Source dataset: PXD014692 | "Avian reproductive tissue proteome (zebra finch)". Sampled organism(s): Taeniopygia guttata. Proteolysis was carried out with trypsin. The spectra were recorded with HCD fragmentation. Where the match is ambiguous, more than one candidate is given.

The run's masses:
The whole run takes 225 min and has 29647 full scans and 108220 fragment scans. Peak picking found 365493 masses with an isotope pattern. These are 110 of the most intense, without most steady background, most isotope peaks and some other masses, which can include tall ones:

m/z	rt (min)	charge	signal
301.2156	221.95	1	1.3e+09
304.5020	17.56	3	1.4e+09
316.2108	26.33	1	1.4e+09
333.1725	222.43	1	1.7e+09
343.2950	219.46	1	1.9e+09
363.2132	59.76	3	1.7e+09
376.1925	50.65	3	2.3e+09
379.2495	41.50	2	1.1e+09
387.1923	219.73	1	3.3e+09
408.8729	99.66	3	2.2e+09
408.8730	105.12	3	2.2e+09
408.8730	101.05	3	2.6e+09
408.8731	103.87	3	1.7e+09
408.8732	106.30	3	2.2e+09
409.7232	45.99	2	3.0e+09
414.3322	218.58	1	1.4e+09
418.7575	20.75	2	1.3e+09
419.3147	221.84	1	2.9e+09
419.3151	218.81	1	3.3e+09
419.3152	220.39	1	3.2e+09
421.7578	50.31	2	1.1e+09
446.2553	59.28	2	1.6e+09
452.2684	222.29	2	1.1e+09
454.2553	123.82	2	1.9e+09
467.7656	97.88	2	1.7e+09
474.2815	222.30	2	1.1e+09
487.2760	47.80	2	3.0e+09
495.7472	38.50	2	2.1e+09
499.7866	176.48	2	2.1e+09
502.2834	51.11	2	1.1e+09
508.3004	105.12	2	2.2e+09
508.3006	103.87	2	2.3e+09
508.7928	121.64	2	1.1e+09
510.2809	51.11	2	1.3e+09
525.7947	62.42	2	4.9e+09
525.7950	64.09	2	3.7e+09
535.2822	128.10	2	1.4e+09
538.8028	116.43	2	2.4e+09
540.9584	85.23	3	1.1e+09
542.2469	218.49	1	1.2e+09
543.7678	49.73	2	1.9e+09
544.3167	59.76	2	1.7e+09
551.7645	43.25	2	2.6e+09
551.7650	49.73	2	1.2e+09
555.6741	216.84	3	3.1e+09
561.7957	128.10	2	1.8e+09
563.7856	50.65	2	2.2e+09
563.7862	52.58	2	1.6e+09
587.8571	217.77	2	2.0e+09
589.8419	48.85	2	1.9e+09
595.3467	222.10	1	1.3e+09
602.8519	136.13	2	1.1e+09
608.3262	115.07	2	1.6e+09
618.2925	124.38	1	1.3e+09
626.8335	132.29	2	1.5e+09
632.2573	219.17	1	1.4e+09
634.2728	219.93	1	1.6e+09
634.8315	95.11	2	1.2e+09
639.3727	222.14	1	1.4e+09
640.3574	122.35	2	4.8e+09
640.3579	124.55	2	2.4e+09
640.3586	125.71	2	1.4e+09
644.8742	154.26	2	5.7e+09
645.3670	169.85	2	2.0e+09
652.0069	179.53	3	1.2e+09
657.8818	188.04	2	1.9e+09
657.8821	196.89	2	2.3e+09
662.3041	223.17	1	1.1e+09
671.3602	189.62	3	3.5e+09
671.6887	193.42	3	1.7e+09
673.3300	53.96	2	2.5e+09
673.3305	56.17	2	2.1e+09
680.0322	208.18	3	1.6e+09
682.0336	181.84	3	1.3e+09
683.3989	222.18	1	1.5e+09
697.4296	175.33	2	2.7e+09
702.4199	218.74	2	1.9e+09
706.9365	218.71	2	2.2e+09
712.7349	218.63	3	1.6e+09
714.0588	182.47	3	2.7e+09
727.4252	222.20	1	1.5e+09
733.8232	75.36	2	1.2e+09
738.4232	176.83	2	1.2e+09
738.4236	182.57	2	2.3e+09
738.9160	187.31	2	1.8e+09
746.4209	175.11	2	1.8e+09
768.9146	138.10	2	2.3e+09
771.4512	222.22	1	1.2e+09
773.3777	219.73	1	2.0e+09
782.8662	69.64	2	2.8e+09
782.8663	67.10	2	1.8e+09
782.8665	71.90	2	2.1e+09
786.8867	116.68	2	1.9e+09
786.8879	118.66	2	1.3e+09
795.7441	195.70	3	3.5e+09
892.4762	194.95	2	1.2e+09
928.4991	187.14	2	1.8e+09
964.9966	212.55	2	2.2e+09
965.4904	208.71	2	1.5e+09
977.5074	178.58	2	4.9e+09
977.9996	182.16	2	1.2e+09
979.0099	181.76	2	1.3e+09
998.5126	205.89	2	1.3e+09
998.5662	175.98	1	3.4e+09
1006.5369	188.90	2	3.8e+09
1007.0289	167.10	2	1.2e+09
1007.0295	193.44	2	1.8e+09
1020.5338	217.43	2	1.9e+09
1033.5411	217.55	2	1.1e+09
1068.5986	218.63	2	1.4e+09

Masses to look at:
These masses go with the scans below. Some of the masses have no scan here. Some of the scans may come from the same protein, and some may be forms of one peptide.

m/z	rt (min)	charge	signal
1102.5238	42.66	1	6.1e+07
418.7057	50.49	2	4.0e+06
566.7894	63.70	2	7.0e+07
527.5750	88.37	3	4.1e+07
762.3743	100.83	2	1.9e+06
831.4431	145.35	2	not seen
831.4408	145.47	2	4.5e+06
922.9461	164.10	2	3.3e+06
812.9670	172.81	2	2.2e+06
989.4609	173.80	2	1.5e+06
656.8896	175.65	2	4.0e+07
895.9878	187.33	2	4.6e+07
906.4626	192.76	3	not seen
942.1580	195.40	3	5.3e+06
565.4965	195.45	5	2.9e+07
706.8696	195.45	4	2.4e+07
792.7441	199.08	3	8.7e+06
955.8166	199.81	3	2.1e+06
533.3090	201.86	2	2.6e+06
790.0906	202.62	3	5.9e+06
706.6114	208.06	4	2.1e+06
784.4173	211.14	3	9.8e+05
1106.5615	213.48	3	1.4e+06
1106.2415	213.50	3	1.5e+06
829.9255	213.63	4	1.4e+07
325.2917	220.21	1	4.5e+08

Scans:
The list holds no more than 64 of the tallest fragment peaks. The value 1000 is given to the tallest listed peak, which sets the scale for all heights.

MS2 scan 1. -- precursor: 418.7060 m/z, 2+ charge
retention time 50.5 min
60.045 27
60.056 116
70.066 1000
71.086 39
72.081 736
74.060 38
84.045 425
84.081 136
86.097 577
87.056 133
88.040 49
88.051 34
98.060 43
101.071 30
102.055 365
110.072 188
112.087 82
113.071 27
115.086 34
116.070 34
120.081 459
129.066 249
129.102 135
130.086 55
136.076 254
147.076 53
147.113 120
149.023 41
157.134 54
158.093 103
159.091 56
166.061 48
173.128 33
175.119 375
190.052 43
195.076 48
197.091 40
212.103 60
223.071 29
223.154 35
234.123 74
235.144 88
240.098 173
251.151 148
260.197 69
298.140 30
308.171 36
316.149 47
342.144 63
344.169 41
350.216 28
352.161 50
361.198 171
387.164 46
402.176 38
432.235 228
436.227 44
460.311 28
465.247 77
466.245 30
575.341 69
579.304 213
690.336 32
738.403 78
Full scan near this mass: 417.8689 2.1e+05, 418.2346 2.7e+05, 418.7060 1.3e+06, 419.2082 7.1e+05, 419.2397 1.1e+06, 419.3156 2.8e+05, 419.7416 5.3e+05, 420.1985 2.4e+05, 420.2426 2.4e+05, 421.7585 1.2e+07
Rank 1: no confident match

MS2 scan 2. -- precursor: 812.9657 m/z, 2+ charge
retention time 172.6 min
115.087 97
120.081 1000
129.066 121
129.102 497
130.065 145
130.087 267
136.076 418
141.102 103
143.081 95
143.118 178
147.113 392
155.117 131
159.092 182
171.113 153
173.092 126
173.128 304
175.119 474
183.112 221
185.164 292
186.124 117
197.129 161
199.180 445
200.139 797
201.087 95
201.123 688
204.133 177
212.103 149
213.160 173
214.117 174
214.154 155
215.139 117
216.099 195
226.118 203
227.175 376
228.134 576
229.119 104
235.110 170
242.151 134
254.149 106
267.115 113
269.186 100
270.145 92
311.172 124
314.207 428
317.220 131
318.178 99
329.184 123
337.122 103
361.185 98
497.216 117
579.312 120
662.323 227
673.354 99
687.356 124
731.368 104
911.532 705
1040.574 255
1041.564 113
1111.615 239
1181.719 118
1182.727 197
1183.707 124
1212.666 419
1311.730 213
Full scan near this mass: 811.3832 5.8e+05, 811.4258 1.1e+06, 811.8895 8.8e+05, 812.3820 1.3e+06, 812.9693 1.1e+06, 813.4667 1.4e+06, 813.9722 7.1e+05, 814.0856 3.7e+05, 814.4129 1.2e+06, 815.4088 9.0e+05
Rank 1: SLIVTAEPLQLVGER (confident, 99%)
Marked peaks: 911.532 (y8); 201.123 (b2); 175.119 (y1); 314.207 (b3); 1212.666 (y11); 173.128 (a2); 1040.574 (y9); 1111.615 (y10); 183.112 (b2-H2O); 1311.730 (y12); 361.185 (y3)

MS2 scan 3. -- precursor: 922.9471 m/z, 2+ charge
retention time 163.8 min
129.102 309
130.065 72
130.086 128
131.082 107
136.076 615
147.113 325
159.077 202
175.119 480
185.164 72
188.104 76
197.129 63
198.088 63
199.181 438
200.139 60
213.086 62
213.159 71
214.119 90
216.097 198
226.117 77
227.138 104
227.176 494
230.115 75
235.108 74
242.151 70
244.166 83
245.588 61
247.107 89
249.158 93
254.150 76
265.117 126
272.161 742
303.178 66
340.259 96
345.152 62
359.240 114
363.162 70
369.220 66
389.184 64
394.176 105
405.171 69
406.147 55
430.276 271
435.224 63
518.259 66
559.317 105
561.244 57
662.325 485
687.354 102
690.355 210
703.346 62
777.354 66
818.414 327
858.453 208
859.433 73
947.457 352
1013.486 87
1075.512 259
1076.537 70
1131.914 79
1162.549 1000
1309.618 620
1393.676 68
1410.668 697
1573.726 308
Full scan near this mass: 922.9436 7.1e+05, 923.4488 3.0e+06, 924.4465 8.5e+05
Rank 1: SAIYTFSQEQMEAALR (confident, 99%)
Marked peaks: 1162.549 (y10); 272.161 (b3); 1410.668 (y12); 1309.618 (y11); 136.076 (imm(Y)); 175.119 (y1); 947.457 (y8); 818.414 (y7); 1573.726 (y13); 430.276 (y4); 1075.512 (y9); 690.355 (y6); 159.077 (b2); 216.097 (internal SQ); 265.117 (internal YT); 359.240 (y3); 131.082 (a2); 559.317 (y5); 247.107 (internal YT-H2O); 244.166 (a3); 254.150 (b3-H2O); 188.104 (internal SQ-CO); 235.108 (internal FS); 518.259 (b5-H2O); 198.088 (internal SQ-H2O); 435.224 (b4)

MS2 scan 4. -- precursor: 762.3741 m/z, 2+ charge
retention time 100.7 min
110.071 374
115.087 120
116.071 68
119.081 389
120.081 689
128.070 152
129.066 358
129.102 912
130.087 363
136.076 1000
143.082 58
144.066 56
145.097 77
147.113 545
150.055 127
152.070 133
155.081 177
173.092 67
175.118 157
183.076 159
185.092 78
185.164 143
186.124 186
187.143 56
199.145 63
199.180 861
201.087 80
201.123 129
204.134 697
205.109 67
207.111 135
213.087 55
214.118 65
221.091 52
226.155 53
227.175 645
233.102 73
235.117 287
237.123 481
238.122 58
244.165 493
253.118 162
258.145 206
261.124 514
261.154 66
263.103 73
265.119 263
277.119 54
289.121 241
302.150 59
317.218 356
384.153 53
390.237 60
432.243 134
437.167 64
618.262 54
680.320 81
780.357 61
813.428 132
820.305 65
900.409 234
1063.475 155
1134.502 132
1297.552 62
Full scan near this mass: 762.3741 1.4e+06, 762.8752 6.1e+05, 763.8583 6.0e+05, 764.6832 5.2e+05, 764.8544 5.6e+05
Rank 1: LLYAYGYYTGDPK (confident, 99%)
Marked peaks: 136.076 (imm(Y)); 129.102 (y1-H2O); 199.180 (a2); 227.175 (b2); 147.113 (y1); 244.165 (y2); 130.087 (y1-NH3); 900.409 (y8); 1063.475 (y9); 1134.502 (y10); 680.320 (y6); 437.167 (internal YTGD); 1297.552 (y11); 390.237 (b3); 226.155 (y2-H2O); 384.153 (internal YGY)

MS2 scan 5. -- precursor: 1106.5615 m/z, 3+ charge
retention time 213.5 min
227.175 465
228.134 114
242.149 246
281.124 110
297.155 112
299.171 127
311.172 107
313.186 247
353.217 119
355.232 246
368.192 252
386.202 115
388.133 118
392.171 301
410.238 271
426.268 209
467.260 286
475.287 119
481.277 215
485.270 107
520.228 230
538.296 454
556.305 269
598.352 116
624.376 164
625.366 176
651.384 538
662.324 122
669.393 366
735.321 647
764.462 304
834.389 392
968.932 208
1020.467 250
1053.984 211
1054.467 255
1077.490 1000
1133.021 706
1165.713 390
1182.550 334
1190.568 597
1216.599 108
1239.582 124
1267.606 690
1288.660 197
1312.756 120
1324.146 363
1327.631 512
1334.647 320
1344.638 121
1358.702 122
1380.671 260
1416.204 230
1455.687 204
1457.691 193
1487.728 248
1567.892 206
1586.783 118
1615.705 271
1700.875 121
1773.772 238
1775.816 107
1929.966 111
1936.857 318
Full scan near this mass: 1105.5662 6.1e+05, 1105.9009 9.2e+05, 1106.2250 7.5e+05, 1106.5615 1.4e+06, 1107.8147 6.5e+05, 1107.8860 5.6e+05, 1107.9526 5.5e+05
Rank 1: GALGSVALLGLVGTGIYSAC[Carbamidomethyl]QHLGWVSQQGC[Carbamidomethyl]R selected as M+2 (confident, 99%)
Marked peaks: 1077.490 (y9); 1133.021 (y20 2+); 1267.606 (y23 2+); 735.321 (y6); 1190.568 (y10); 651.384 (b8-H2O); 1327.631 (y11); 227.175 (internal LL); 538.296 (b7-H2O); 834.389 (y7); 669.393 (b8); 1324.146 (y24 2+); 1182.550 (y21 2+); 1936.857 (y16); 764.462 (b9-H2O); 392.171 (y3); 467.260 (b6-H2O); 1615.705 (y13); 556.305 (b7); 1380.671 (y25 2+); 368.192 (b5-H2O); 1020.467 (y8); 242.149 (b3); 355.232 (internal ALLG); 1773.772 (y15); 1416.204 (y26 2+); 520.228 (y4); 1053.984 (y18 2+); 968.932 (y16 2+); 1455.687 (y12); 299.171 (b4); 386.202 (b5); 485.270 (b6)

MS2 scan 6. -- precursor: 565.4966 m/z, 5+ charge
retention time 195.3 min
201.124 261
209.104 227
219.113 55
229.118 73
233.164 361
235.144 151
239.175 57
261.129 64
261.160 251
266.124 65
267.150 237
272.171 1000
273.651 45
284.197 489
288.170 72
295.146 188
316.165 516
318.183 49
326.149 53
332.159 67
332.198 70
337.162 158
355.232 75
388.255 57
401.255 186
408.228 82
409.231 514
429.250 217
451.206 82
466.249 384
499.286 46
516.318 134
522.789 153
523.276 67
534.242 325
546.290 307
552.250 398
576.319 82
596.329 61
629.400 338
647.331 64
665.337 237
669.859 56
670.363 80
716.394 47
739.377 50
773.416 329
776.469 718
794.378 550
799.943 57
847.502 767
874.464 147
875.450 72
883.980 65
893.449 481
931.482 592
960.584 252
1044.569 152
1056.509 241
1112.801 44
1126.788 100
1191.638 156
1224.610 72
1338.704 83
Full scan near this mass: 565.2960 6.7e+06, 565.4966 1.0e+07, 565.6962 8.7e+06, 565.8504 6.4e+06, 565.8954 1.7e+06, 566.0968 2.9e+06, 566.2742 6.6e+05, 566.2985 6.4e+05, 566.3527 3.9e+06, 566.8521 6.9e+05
Rank 1: AHQNTLEVYPAFLFFLGTGGLHHPR selected as M+1 (confident, 99%)
Marked peaks: 272.171 (y2); 931.482 (y9); 794.378 (b7); 316.165 (internal PAF); 409.231 (y3); 893.449 (b8); 552.250 (b5); 466.249 (y9 2+); 233.164 (internal FL-CO); 773.416 (y7); 534.242 (b5-H2O); 546.290 (y4); 201.124 (internal EV-CO); 261.160 (internal FL); 1056.509 (b9); 267.150 (internal FF-CO); 665.337 (b6); 209.104 (b2); 429.250 (internal PAFL); 295.146 (internal FF); 337.162 (b3); 1191.638 (y11); 522.789 (y10 2+); 1044.569 (y10); 874.464 (y8); 1338.704 (y12); 408.228 (internal FLF); 576.319 (internal PAFLF); 451.206 (b4); 670.363 (y12 2+ 13C); 229.118 (internal EV); 1224.610 (b11); 332.198 (internal AFL); 332.159 (internal YPA); 883.980 (y16 2+); 266.124 (internal HQ); 647.331 (b6-H2O); 596.329 (y11 2+); 799.943 (y14 2+); 669.859 (y12 2+); 219.113 (internal AF); 318.183 (internal FLG); 716.394 (y6); 273.651 (y4 2+)

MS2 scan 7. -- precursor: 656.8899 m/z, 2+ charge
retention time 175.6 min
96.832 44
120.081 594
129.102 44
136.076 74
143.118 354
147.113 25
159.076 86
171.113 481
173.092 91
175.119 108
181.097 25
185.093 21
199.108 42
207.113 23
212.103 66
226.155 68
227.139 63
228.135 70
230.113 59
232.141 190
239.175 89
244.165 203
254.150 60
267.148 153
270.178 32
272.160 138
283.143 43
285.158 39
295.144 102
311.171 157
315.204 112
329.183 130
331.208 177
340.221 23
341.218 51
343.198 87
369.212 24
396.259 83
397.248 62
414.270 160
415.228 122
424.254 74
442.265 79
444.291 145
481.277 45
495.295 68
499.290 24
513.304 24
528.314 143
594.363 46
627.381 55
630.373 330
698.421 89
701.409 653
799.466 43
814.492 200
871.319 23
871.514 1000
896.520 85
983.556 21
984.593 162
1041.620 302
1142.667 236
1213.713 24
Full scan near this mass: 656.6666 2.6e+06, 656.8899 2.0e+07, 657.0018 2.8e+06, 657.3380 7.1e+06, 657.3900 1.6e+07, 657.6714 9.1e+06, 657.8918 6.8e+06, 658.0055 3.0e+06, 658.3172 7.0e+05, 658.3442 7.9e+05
Rank 1: VATGLGIAWIVGR (confident, 99%)
Marked peaks: 871.514 (y8); 701.409 (y6); 171.113 (b2); 143.118 (a2); 630.373 (y5); 1041.620 (y10); 1142.667 (y11); 244.165 (a3); 814.492 (y7); 232.141 (y2); 331.208 (y3); 984.593 (y9); 414.270 (a5); 311.171 (b4-H2O); 444.291 (y4); 272.160 (b3); 329.183 (b4); 175.119 (y1); 173.092 (internal AT); 343.198 (internal ATGL); 159.076 (internal TG); 442.265 (b5); 424.254 (b5-H2O); 228.135 (internal GLG); 212.103 (internal ATG-H2O); 254.150 (b3-H2O); 230.113 (internal ATG); 341.218 (internal GLGI); 594.363 (b7-H2O); 481.277 (b6-H2O); 1213.713 (y12); 499.290 (b6)

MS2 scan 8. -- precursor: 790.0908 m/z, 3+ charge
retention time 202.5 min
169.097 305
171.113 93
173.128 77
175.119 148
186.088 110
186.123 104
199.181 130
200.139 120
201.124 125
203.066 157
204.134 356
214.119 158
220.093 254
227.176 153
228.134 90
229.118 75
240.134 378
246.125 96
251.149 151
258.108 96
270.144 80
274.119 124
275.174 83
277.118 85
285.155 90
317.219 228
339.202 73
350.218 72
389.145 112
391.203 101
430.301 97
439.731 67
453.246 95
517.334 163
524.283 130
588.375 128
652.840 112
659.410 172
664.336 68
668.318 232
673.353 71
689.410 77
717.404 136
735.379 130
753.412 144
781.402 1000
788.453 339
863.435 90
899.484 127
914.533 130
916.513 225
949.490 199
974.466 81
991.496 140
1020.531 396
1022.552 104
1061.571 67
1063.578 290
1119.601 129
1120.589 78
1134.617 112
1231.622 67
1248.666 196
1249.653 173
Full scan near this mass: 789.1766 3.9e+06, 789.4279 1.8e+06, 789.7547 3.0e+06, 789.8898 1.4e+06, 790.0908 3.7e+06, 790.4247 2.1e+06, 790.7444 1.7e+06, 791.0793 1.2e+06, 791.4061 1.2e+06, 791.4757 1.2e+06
Rank 1: HLVM[Oxidation]GNIPAAVNAFQEAASLLGK selected as M+1 (confident, 99%)
Marked peaks: 781.402 (b7); 1020.531 (b10); 240.134 (internal PAA); 204.134 (y2); 788.453 (y8); 169.097 (internal PA); 1063.578 (y10); 668.318 (b6); 317.219 (y3); 916.513 (y9); 949.490 (b9); 1248.666 (y12); 659.410 (y7); 517.334 (y5); 214.119 (internal VN); 227.176 (internal LL); 251.149 (b2); 753.412 (a7); 717.404 (b7-CH4SO); 199.181 (internal LL-CO); 524.283 (internal PAAVNA); 1119.601 (b11); 588.375 (y6); 899.484 (y9-NH3); 201.124 (internal SL); 200.139 (internal NI-CO); 1134.617 (y11); 652.840 (b13 2+); 186.088 (internal NA); 186.123 (y2-H2O); 391.203 (b7 2+); 430.301 (y4); 258.108 (internal QE); 453.246 (internal PAAVN); 171.113 (internal AV); 228.134 (internal NI); 285.155 (internal GNI); 173.128 (internal SL-CO); 339.202 (internal PAAV); 350.218 (b3); 673.353 (y20 3+); 439.731 (b8 2+); 1231.622 (y12-NH3)

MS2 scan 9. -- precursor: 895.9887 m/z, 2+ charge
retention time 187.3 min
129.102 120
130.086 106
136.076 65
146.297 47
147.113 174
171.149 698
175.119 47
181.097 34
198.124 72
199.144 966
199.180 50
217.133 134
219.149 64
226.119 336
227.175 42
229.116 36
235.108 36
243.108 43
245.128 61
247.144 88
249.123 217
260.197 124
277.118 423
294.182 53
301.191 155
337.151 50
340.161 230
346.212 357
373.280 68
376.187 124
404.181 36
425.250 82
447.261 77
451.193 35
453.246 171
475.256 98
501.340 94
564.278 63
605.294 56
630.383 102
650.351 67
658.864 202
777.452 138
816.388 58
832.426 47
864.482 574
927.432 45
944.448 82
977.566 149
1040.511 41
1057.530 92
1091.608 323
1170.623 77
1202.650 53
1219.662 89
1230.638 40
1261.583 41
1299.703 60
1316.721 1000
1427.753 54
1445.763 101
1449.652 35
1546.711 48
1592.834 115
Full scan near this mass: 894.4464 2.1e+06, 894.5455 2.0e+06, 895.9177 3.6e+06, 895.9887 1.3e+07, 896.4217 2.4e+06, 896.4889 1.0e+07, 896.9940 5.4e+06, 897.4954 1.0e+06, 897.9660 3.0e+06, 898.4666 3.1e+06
Rank 1: VVFEPQNISFEQLLK (confident, 99%)
Marked peaks: 1316.721 (y11); 199.144 (b2); 171.149 (a2); 864.482 (y7); 277.118 (internal FE); 346.212 (b3); 226.119 (internal PQ); 1091.608 (y9); 340.161 (internal PQN); 249.123 (internal FE-CO); 658.864 (y11 2+); 147.113 (y1); 453.246 (internal PQNI); 977.566 (y8); 777.452 (y6); 260.197 (y2); 376.187 (internal VFE); 129.102 (y1-H2O); 1592.834 (y13); 130.086 (y1-NH3); 630.383 (y5); 1445.763 (y12); 475.256 (b4); 501.340 (y4); 1219.662 (y10); 247.144 (internal VF); 447.261 (a4); 198.124 (internal PQ-CO); 373.280 (y3); 650.351 (y11-NH3 2+); 219.149 (internal VF-CO); 1299.703 (y11-NH3); 1427.753 (y12-H2O); 1202.650 (y10-NH3); 199.180 (internal LL-CO); 243.108 (internal QN); 227.175 (internal LL); 235.108 (internal SF)

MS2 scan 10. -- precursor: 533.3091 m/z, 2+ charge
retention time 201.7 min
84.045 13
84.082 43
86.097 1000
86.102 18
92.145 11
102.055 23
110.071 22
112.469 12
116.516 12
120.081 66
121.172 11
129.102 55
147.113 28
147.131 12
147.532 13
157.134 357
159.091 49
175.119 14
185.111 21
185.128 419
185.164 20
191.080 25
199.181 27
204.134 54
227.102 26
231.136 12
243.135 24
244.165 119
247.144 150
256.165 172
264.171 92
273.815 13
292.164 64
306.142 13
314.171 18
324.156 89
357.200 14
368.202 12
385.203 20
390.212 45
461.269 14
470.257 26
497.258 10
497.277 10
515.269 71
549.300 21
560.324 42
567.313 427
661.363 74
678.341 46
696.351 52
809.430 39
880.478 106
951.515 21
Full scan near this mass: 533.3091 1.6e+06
Rank 1: unassigned

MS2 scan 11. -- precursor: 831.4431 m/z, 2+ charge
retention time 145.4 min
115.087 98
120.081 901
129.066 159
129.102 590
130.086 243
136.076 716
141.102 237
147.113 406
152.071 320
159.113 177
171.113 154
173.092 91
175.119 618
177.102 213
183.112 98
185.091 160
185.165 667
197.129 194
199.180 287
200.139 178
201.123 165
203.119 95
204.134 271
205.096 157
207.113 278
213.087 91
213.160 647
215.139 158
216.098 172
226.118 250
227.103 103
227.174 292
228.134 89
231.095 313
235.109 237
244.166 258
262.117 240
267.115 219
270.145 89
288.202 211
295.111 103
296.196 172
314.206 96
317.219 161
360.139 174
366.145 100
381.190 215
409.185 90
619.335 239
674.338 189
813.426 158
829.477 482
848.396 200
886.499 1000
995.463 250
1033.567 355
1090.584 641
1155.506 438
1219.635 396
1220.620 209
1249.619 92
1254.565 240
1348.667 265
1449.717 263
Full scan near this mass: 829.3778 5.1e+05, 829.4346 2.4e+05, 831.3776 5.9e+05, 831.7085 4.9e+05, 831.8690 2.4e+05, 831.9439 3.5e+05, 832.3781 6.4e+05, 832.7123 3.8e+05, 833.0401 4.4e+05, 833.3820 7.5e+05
Rank 1: VLTEEGFGPITTEIR (confident, 99%)
Marked peaks: 886.499 (y8); 120.081 (imm(F)); 185.165 (a2); 213.160 (b2); 1090.584 (y10); 175.119 (y1); 829.477 (y7); 1219.635 (y11); 1033.567 (y9); 231.095 (internal TE); 1348.667 (y12); 1449.717 (y13); 262.117 (internal GFG); 619.335 (y5); 177.102 (internal GF-CO); 288.202 (y2); 197.129 (internal LT-H2O); 360.139 (internal TEE); 296.196 (b3-H2O); 215.139 (internal LT); 205.096 (internal GF); 314.206 (b3); 213.087 (internal TE-H2O)

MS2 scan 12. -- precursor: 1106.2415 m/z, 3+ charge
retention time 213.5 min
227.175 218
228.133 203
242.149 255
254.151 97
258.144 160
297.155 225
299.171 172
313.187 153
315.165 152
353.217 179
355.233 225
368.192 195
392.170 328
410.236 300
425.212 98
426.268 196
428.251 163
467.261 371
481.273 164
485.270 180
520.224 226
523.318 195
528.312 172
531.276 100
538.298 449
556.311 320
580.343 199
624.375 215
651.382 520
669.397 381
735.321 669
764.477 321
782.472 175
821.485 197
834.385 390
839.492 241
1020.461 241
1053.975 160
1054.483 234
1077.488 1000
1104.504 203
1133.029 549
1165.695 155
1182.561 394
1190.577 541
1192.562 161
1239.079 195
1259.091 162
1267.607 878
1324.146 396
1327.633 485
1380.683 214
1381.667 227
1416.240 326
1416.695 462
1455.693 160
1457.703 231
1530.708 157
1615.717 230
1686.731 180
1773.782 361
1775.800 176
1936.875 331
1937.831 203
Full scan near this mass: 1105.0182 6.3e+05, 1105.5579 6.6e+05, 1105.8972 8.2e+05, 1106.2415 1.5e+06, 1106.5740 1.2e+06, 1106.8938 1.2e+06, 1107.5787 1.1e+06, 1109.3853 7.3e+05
Rank 1: GALGSVALLGLVGTGIYSAC[Carbamidomethyl]QHLGWVSQQGC[Carbamidomethyl]R selected as M+1 (fairly confident, 90%)
Marked peaks: 1077.488 (y9); 1267.607 (y23 2+); 735.321 (y6); 1133.029 (y20 2+); 1190.577 (y10); 651.382 (b8-H2O); 1327.633 (y11); 538.298 (b7-H2O); 1324.146 (y24 2+); 1182.561 (y21 2+); 834.385 (y7); 669.397 (b8); 467.261 (b6-H2O); 1773.782 (y15); 1936.875 (y16); 392.170 (y3); 764.477 (b9-H2O); 556.311 (b7); 242.149 (b3); 839.492 (b10); 1020.461 (y8); 1054.483 (y18 2+ 13C); 1615.717 (y13); 520.224 (y4); 355.233 (internal ALLG); 297.155 (internal VSQ-H2O); 227.175 (internal LL); 1380.683 (y25 2+); 1104.504 (y19 2+); 821.485 (b10-H2O); 368.192 (b5-H2O); 1239.079 (y22 2+); 1686.731 (y14); 485.270 (b6); 782.472 (b9); 528.312 (a7); 299.171 (b4); 1259.091 (y23-NH3 2+); 1053.975 (y18 2+); 258.144 (internal LGS); 1455.693 (y12); 315.165 (internal VSQ)

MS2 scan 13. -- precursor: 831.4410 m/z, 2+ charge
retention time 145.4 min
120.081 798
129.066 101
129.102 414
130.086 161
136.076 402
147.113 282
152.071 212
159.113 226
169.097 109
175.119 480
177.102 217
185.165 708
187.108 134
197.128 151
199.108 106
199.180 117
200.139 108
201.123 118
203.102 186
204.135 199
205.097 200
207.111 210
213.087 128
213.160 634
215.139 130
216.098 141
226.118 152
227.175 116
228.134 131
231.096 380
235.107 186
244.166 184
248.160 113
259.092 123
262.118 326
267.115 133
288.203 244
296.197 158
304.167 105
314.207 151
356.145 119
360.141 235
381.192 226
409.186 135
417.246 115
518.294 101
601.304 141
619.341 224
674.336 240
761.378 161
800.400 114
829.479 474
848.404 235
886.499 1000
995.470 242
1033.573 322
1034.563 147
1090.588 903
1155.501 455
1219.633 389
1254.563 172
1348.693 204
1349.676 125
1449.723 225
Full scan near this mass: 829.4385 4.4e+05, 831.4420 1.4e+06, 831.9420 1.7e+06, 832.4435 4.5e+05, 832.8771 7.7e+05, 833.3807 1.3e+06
The same precursor as scan 11 and at about the same time. Shared peaks include that scan's y2, y5, y7, y8, y9, y10, y11 and y13.
Rank 1: VLTEEGFGPITTEIR (confident, 99%)
Marked peaks: 886.499 (y8); 1090.588 (y10); 120.081 (imm(F)); 185.165 (a2); 213.160 (b2); 175.119 (y1); 829.479 (y7); 1219.633 (y11); 231.096 (internal TE); 262.118 (internal GFG); 1033.573 (y9); 288.203 (y2); 360.141 (internal TEE); 1449.723 (y13); 619.341 (y5); 177.102 (internal GF-CO); 205.097 (internal GF); 203.102 (internal TT); 296.197 (b3-H2O); 197.128 (internal LT-H2O); 314.207 (b3); 215.139 (internal LT); 213.087 (internal TE-H2O); 259.092 (internal EE); 417.246 (y3); 518.294 (y4)

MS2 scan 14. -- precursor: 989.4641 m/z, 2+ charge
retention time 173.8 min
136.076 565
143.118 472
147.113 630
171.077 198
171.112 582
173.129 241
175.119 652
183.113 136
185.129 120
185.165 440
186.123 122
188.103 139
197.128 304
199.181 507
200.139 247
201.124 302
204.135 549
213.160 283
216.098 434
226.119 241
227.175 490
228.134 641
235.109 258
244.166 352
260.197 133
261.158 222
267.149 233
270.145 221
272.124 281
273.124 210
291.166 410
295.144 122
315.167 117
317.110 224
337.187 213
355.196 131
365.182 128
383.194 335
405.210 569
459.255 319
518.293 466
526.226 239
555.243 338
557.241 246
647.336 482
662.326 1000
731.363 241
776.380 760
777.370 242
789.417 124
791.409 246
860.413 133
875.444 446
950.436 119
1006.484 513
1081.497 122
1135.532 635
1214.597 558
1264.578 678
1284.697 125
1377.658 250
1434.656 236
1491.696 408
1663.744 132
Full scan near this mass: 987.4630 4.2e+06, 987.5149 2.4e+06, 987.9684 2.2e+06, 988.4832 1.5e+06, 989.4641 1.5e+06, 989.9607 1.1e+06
Rank 1: VAGSGDGGLEEMVEELNSGK (fairly confident, 90%)
Marked peaks: 776.380 (y7); 1264.578 (y11); 228.134 (b3); 1135.532 (y10); 147.113 (y1); 171.112 (b2); 405.210 (y4); 204.135 (y2); 1006.484 (y9); 647.336 (y6); 143.118 (a2); 518.293 (y5); 875.444 (y8); 216.098 (internal AGS); 291.166 (y3); 1491.696 (y14); 1377.658 (y12); 200.139 (a3); 526.226 (b7-H2O); 317.110 (internal GSGD); 1663.744 (y16); 186.123 (y2-H2O); 315.167 (b4)

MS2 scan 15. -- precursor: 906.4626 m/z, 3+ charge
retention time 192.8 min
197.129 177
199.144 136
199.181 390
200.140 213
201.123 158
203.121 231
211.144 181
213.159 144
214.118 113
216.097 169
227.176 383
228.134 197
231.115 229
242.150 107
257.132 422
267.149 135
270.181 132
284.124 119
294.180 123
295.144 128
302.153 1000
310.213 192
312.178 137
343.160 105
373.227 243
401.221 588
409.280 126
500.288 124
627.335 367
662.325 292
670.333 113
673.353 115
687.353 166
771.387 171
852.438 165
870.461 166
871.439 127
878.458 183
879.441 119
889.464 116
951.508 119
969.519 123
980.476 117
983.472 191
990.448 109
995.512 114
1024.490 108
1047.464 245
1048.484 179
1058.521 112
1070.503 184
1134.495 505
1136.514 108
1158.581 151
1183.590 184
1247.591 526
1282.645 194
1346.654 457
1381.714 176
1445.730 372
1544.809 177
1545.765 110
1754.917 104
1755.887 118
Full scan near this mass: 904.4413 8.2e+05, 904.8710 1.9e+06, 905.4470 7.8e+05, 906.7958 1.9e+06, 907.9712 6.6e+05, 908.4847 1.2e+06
Rank 1: GLMVVTGSESPIVVVLSGSM[Oxidation]EPAFHR selected as M+2 (confident, 99%)
Marked peaks: 302.153 (b3); 401.221 (b4); 1247.591 (y11); 1134.495 (y10); 1346.654 (y12); 257.132 (y4-NH3 2+); 1445.730 (y13); 627.335 (y5); 1047.464 (y9); 373.227 (a4); 1282.645 (y12-CH4SO); 310.213 (internal PIV); 983.472 (y9-CH4SO); 1183.590 (y11-CH4SO); 1070.503 (y10-CH4SO); 1544.809 (y14); 1381.714 (y13-CH4SO); 312.178 (y2); 409.280 (internal PIVV); 500.288 (b5); 1058.521 (b11); 990.448 (y8); 1754.917 (y16)

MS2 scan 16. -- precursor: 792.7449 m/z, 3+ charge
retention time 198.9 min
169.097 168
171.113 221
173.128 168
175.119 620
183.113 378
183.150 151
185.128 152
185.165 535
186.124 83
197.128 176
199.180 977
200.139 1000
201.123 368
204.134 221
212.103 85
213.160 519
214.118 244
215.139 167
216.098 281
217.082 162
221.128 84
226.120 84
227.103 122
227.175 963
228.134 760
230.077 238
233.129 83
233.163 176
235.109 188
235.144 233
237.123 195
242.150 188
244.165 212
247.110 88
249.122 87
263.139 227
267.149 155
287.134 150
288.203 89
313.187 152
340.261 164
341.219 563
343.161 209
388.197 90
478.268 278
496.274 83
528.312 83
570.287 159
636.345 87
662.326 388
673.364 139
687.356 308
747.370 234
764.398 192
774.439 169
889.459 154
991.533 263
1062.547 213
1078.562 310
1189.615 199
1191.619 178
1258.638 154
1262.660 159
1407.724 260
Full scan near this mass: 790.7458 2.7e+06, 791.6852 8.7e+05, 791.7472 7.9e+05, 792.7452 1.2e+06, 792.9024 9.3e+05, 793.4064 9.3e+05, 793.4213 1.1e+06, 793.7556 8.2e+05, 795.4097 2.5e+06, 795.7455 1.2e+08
Rank 1: NLDNLSQALSELSNLQAYNLR (leaning, 75%)
Marked peaks: 200.139 (a2); 228.134 (b2); 175.119 (y1); 1078.562 (y9); 991.533 (y8); 1407.724 (y12); 343.161 (b3); 764.398 (y6); 570.287 (b5); 313.187 (internal QAL); 287.134 (internal SQA); 288.203 (y2); 636.345 (y5); 496.274 (y8 2+)

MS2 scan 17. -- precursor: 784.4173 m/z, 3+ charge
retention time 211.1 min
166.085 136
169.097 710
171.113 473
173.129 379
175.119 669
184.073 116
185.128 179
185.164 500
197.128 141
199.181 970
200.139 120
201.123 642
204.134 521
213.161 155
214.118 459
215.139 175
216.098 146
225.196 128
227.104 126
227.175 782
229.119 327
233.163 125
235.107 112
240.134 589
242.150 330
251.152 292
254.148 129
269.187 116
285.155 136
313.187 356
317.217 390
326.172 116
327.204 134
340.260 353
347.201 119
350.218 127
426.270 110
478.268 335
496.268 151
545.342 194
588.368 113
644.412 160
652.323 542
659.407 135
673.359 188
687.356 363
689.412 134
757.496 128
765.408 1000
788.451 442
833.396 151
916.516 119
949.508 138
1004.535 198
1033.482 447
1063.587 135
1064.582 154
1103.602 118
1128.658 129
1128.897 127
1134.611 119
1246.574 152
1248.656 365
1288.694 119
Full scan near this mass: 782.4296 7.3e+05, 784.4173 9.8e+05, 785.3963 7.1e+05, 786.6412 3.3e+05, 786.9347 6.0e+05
Rank 1: HLVMGNIPAAVNAFQEAASLLGK (fairly confident, 90%)
Marked peaks: 765.408 (b7); 240.134 (internal PAA); 652.323 (b6); 204.134 (y2); 788.451 (y8); 317.217 (y3); 1248.656 (y12); 242.150 (internal AAV); 251.152 (b2); 1004.535 (b10); 1064.582 (y10 13C); 285.155 (internal GNI); 1063.587 (y10); 659.407 (y7); 350.218 (b3); 916.516 (y9); 1288.694 (b13); 1134.611 (y11); 1103.602 (b11); 588.368 (y6)

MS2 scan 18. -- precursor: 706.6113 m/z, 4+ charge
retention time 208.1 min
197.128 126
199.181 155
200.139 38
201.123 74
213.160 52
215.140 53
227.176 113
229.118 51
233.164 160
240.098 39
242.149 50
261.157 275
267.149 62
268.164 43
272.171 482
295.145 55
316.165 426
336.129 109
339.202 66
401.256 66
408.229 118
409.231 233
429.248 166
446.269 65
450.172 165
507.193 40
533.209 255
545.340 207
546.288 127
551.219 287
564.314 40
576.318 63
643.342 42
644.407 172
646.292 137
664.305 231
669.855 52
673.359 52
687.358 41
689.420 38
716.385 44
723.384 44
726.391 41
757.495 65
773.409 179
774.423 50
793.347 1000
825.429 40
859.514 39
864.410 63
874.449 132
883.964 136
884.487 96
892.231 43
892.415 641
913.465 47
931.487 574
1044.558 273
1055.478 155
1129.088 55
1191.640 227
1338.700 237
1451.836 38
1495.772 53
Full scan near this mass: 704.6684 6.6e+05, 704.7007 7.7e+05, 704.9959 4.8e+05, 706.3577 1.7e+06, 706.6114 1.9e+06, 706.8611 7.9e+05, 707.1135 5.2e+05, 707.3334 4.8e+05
Rank 1: AHQN[Deamidated]TLEVYPAFLFFLGTGGLHHPR (leaning, 65%); AHQ[Deamidated]NTLEVYPAFLFFLGTGGLHHPR (doubtful, 15%); AHQNTLEVYPAFLFFLGTGGLHHPR selected as M+1 (doubtful, 10%)
Deamidation and a 13C precursor both add about 1 Da.
Marked peaks under the best match: 931.487 (y9); 272.171 (y2); 316.165 (internal PAF); 1044.558 (y10); 1338.700 (y12); 409.231 (y3); 1191.640 (y11); 773.409 (y7); 429.248 (internal PAFL); 883.964 (y16 2+); 874.449 (y8); 546.288 (y4); 408.229 (internal FLF); 576.318 (internal PAFLF); 669.855 (y12 2+); 913.465 (y9-H2O); 716.385 (y6); 723.384 (internal PAFLFF); 726.391 (y13 2+)

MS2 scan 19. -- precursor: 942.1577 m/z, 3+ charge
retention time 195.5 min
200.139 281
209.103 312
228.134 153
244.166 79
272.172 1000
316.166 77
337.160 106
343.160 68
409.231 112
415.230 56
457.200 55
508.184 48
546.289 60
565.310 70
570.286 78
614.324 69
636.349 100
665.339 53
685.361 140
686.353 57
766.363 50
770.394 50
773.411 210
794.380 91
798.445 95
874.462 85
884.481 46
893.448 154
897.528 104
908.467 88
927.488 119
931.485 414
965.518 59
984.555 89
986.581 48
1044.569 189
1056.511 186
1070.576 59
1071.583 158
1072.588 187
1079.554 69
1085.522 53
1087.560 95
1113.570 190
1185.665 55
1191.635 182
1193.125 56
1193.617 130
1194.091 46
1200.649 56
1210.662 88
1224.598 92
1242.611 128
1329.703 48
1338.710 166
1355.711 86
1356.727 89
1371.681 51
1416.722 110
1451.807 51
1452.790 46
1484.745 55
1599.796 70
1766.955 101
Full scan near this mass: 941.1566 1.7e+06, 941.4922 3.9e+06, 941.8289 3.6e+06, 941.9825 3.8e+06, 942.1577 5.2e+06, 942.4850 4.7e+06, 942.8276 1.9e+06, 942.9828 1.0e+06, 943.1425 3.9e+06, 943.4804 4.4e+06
Rank 1: AHQNTLEVYPAFLFFLGTGGLHHPR selected as M+2 (confident, 99%)
Marked peaks: 272.172 (y2); 931.485 (y9); 209.103 (b2); 773.411 (y7); 1044.569 (y10); 1056.511 (b9); 1191.635 (y11); 1338.710 (y12); 893.448 (b8); 228.134 (internal GGL); 409.231 (y3); 337.160 (b3); 1766.955 (y16); 1224.598 (b11); 794.380 (b7); 874.462 (y8); 316.166 (internal PAF); 1079.554 (y19 2+); 546.289 (y4); 965.518 (y17 2+); 1484.745 (b13); 665.339 (b6); 1371.681 (b12); 1451.807 (y13)

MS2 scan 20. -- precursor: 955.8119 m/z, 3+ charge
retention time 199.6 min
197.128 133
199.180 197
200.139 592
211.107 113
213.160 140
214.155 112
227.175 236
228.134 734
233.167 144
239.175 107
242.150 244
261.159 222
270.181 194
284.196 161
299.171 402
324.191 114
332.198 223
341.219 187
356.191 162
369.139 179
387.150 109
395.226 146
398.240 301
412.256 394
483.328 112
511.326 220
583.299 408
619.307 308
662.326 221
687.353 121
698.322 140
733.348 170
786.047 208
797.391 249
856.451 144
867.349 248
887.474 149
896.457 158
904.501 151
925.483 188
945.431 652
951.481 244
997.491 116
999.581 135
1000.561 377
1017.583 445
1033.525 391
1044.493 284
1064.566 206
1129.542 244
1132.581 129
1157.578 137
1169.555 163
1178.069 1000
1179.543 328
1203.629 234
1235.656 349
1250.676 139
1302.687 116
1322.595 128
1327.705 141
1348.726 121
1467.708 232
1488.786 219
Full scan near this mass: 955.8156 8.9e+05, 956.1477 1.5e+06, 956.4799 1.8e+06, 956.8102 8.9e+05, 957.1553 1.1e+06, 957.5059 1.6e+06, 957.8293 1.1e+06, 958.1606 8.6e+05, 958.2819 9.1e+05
Rank 1: VAVQLPPGEEQNDWVAVHVVDFFNR (confident, 99%)
Marked peaks: 1178.069 (y20 2+); 583.299 (y4); 299.171 (internal AVQ); 412.256 (internal AVQL); 1033.525 (y8); 398.240 (b4); 797.391 (y6); 1129.542 (y19 2+); 1203.629 (y10); 511.326 (b5); 1488.786 (y12); 270.181 (b3); 341.219 (internal VQL); 369.139 (internal EEQ-H2O); 1169.555 (y20-NH3 2+); 896.457 (y7); 698.322 (y5); 1132.581 (y9); 1302.687 (y11); 483.328 (a5); 387.150 (internal EEQ)

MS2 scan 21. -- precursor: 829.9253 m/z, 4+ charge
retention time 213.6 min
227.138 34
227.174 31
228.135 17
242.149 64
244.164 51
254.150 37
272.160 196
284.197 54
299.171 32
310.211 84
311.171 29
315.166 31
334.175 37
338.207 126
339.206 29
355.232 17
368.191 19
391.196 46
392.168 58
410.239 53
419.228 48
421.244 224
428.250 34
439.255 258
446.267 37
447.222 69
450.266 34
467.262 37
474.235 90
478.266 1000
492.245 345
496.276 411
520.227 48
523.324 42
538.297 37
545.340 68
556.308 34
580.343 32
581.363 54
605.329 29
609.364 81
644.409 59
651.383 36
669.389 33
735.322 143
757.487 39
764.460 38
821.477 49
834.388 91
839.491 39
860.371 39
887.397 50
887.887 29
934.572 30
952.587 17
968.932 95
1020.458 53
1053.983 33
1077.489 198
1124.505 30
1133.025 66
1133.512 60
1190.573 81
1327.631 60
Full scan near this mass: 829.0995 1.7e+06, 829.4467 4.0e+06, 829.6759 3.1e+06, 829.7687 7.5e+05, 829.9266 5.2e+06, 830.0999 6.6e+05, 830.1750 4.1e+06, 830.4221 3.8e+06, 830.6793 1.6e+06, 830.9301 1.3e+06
Rank 1: GALGSVALLGLVGTGIYSAC[Carbamidomethyl]QHLGWVSQQGC[Carbamidomethyl]R selected as M+1 (confident, 99%)
Marked peaks: 1077.489 (y9); 272.160 (internal TGI); 735.322 (y6); 968.932 (y16 2+); 834.388 (y7); 1190.573 (y10); 1133.025 (y20 2+); 242.149 (b3); 1327.631 (y11); 392.168 (y3); 284.197 (internal VAL); 1020.458 (y8); 887.397 (y15 2+); 821.477 (b10-H2O); 520.227 (y4); 839.491 (b10); 764.460 (b9-H2O); 538.297 (b7-H2O); 334.175 (internal GIY); 467.262 (b6-H2O); 254.150 (internal TGI-H2O); 651.383 (b8-H2O); 556.308 (b7); 1053.983 (y18 2+); 669.389 (b8); 299.171 (b4); 315.166 (internal VSQ); 934.572 (b11-H2O); 1124.505 (y20-NH3 2+); 368.191 (b5-H2O); 355.232 (internal ALLG); 952.587 (b11)

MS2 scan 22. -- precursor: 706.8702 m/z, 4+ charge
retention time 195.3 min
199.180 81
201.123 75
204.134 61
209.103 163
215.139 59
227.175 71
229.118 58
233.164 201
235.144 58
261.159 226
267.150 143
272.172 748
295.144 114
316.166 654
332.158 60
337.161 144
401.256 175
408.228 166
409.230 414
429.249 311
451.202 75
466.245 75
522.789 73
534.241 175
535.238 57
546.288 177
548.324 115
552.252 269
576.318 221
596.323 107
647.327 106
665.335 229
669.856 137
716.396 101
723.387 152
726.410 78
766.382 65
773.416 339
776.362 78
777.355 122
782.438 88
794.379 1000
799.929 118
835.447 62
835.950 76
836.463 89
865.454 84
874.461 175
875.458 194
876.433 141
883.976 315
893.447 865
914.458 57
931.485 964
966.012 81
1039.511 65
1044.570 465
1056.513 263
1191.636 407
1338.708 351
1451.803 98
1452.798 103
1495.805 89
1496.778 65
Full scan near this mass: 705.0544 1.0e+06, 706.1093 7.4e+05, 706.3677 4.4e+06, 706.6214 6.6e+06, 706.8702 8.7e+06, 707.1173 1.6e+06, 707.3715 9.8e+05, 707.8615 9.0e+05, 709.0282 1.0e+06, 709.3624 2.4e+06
Rank 1: AHQNTLEVYPAFLFFLGTGGLHHPR selected as M+2 (confident, 99%)
Marked peaks: 794.379 (b7); 931.485 (y9); 893.447 (b8); 272.172 (y2); 316.166 (internal PAF); 1044.570 (y10); 409.230 (y3); 1191.636 (y11); 1338.708 (y12); 773.416 (y7); 883.976 (y16 2+); 429.249 (internal PAFL); 552.252 (b5); 1056.513 (b9); 665.335 (b6); 261.159 (internal FL); 576.318 (internal PAFLF); 233.164 (internal FL-CO); 875.458 (y16-NH3 2+); 546.288 (y4); 874.461 (y8); 534.241 (b5-H2O); 408.228 (internal FLF); 209.103 (b2); 723.387 (internal PAFLFF); 337.161 (b3); 267.150 (internal FF-CO); 669.856 (y12 2+); 777.355 (b7-NH3); 799.929 (y14 2+); 295.144 (internal FF); 596.323 (y11 2+); 647.327 (b6-H2O); 716.396 (y6); 865.454 (a8); 776.362 (b7-H2O); 835.950 (y15 2+ 13C); 466.245 (y9 2+); 451.202 (b4); 201.123 (internal EV-CO); 522.789 (y10 2+); 766.382 (a7); 835.447 (y15 2+); 332.158 (internal YPA); 215.139 (internal TL); 229.118 (internal EV); 914.458 (y9-NH3)

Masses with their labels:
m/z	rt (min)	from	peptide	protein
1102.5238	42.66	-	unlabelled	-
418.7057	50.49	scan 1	unlabelled	-
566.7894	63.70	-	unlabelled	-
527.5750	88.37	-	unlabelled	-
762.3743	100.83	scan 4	LLYAYGYYTGDPK	MGST3
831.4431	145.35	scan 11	VLTEEGFGPITTEIR	MSRA
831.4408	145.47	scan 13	VLTEEGFGPITTEIR	MSRA
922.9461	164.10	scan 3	SAIYTFSQEQMEAALR	MSRA
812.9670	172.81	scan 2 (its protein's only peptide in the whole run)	SLIVTAEPLQLVGER	NUP214 (rests on one peptide)
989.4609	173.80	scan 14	VAGSGDGGLEEMVEELNSGK	DBNL
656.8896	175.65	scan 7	VATGLGIAWIVGR	MGST3
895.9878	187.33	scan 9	VVFEPQNISFEQLLK	MSRA
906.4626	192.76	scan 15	GLMVVTGSESPIVVVLSGSM[Oxidation]EPAFHR selected as M+2	SEC11A
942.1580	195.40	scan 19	AHQNTLEVYPAFLFFLGTGGLHHPR selected as M+2	MGST3
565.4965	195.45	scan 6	AHQNTLEVYPAFLFFLGTGGLHHPR selected as M+1	MGST3
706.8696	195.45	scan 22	AHQNTLEVYPAFLFFLGTGGLHHPR selected as M+2	MGST3
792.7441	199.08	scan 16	NLDNLSQALSELSNLQAYNLR (uncertain)	-
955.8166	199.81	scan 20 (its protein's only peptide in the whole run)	VAVQLPPGEEQNDWVAVHVVDFFNR	MOB kinase activator 3A (A0A674GXI3) (rests on one peptide)
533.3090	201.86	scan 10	unlabelled	-
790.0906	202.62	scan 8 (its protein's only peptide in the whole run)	HLVM[Oxidation]GNIPAAVNAFQEAASLLGK selected as M+1	NASP (rests on one peptide)
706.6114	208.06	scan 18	AHQN[Deamidated]TLEVYPAFLFFLGTGGLHHPR (uncertain)	MGST3
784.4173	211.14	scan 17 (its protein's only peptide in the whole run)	HLVMGNIPAAVNAFQEAASLLGK	NASP (rests on one peptide)
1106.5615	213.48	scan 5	GALGSVALLGLVGTGIYSAC[Carbamidomethyl]QHLGWVSQQGC[Carbamidomethyl]R selected as M+2	MGST3
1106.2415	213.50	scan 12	GALGSVALLGLVGTGIYSAC[Carbamidomethyl]QHLGWVSQQGC[Carbamidomethyl]R selected as M+1	MGST3
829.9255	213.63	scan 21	GALGSVALLGLVGTGIYSAC[Carbamidomethyl]QHLGWVSQQGC[Carbamidomethyl]R selected as M+1	MGST3
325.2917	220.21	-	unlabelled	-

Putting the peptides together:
- Scans 3, 9, 11 and 13: 3 peptides of Mitochondrial peptide methionine sulfoxide reductase (MSRA, H0ZSW6). These scans cover residues 121-135, 159-174 and 182-196 of its 235 residues.
- Scans 4, 5, 6, 7, 12, 18, 19, 21 and 22: 4 peptides of Glutathione S-transferase 3, mitochondrial (MGST3, B5FYR4). These scans cover residues 60-110 and 115-146 of its 147 residues.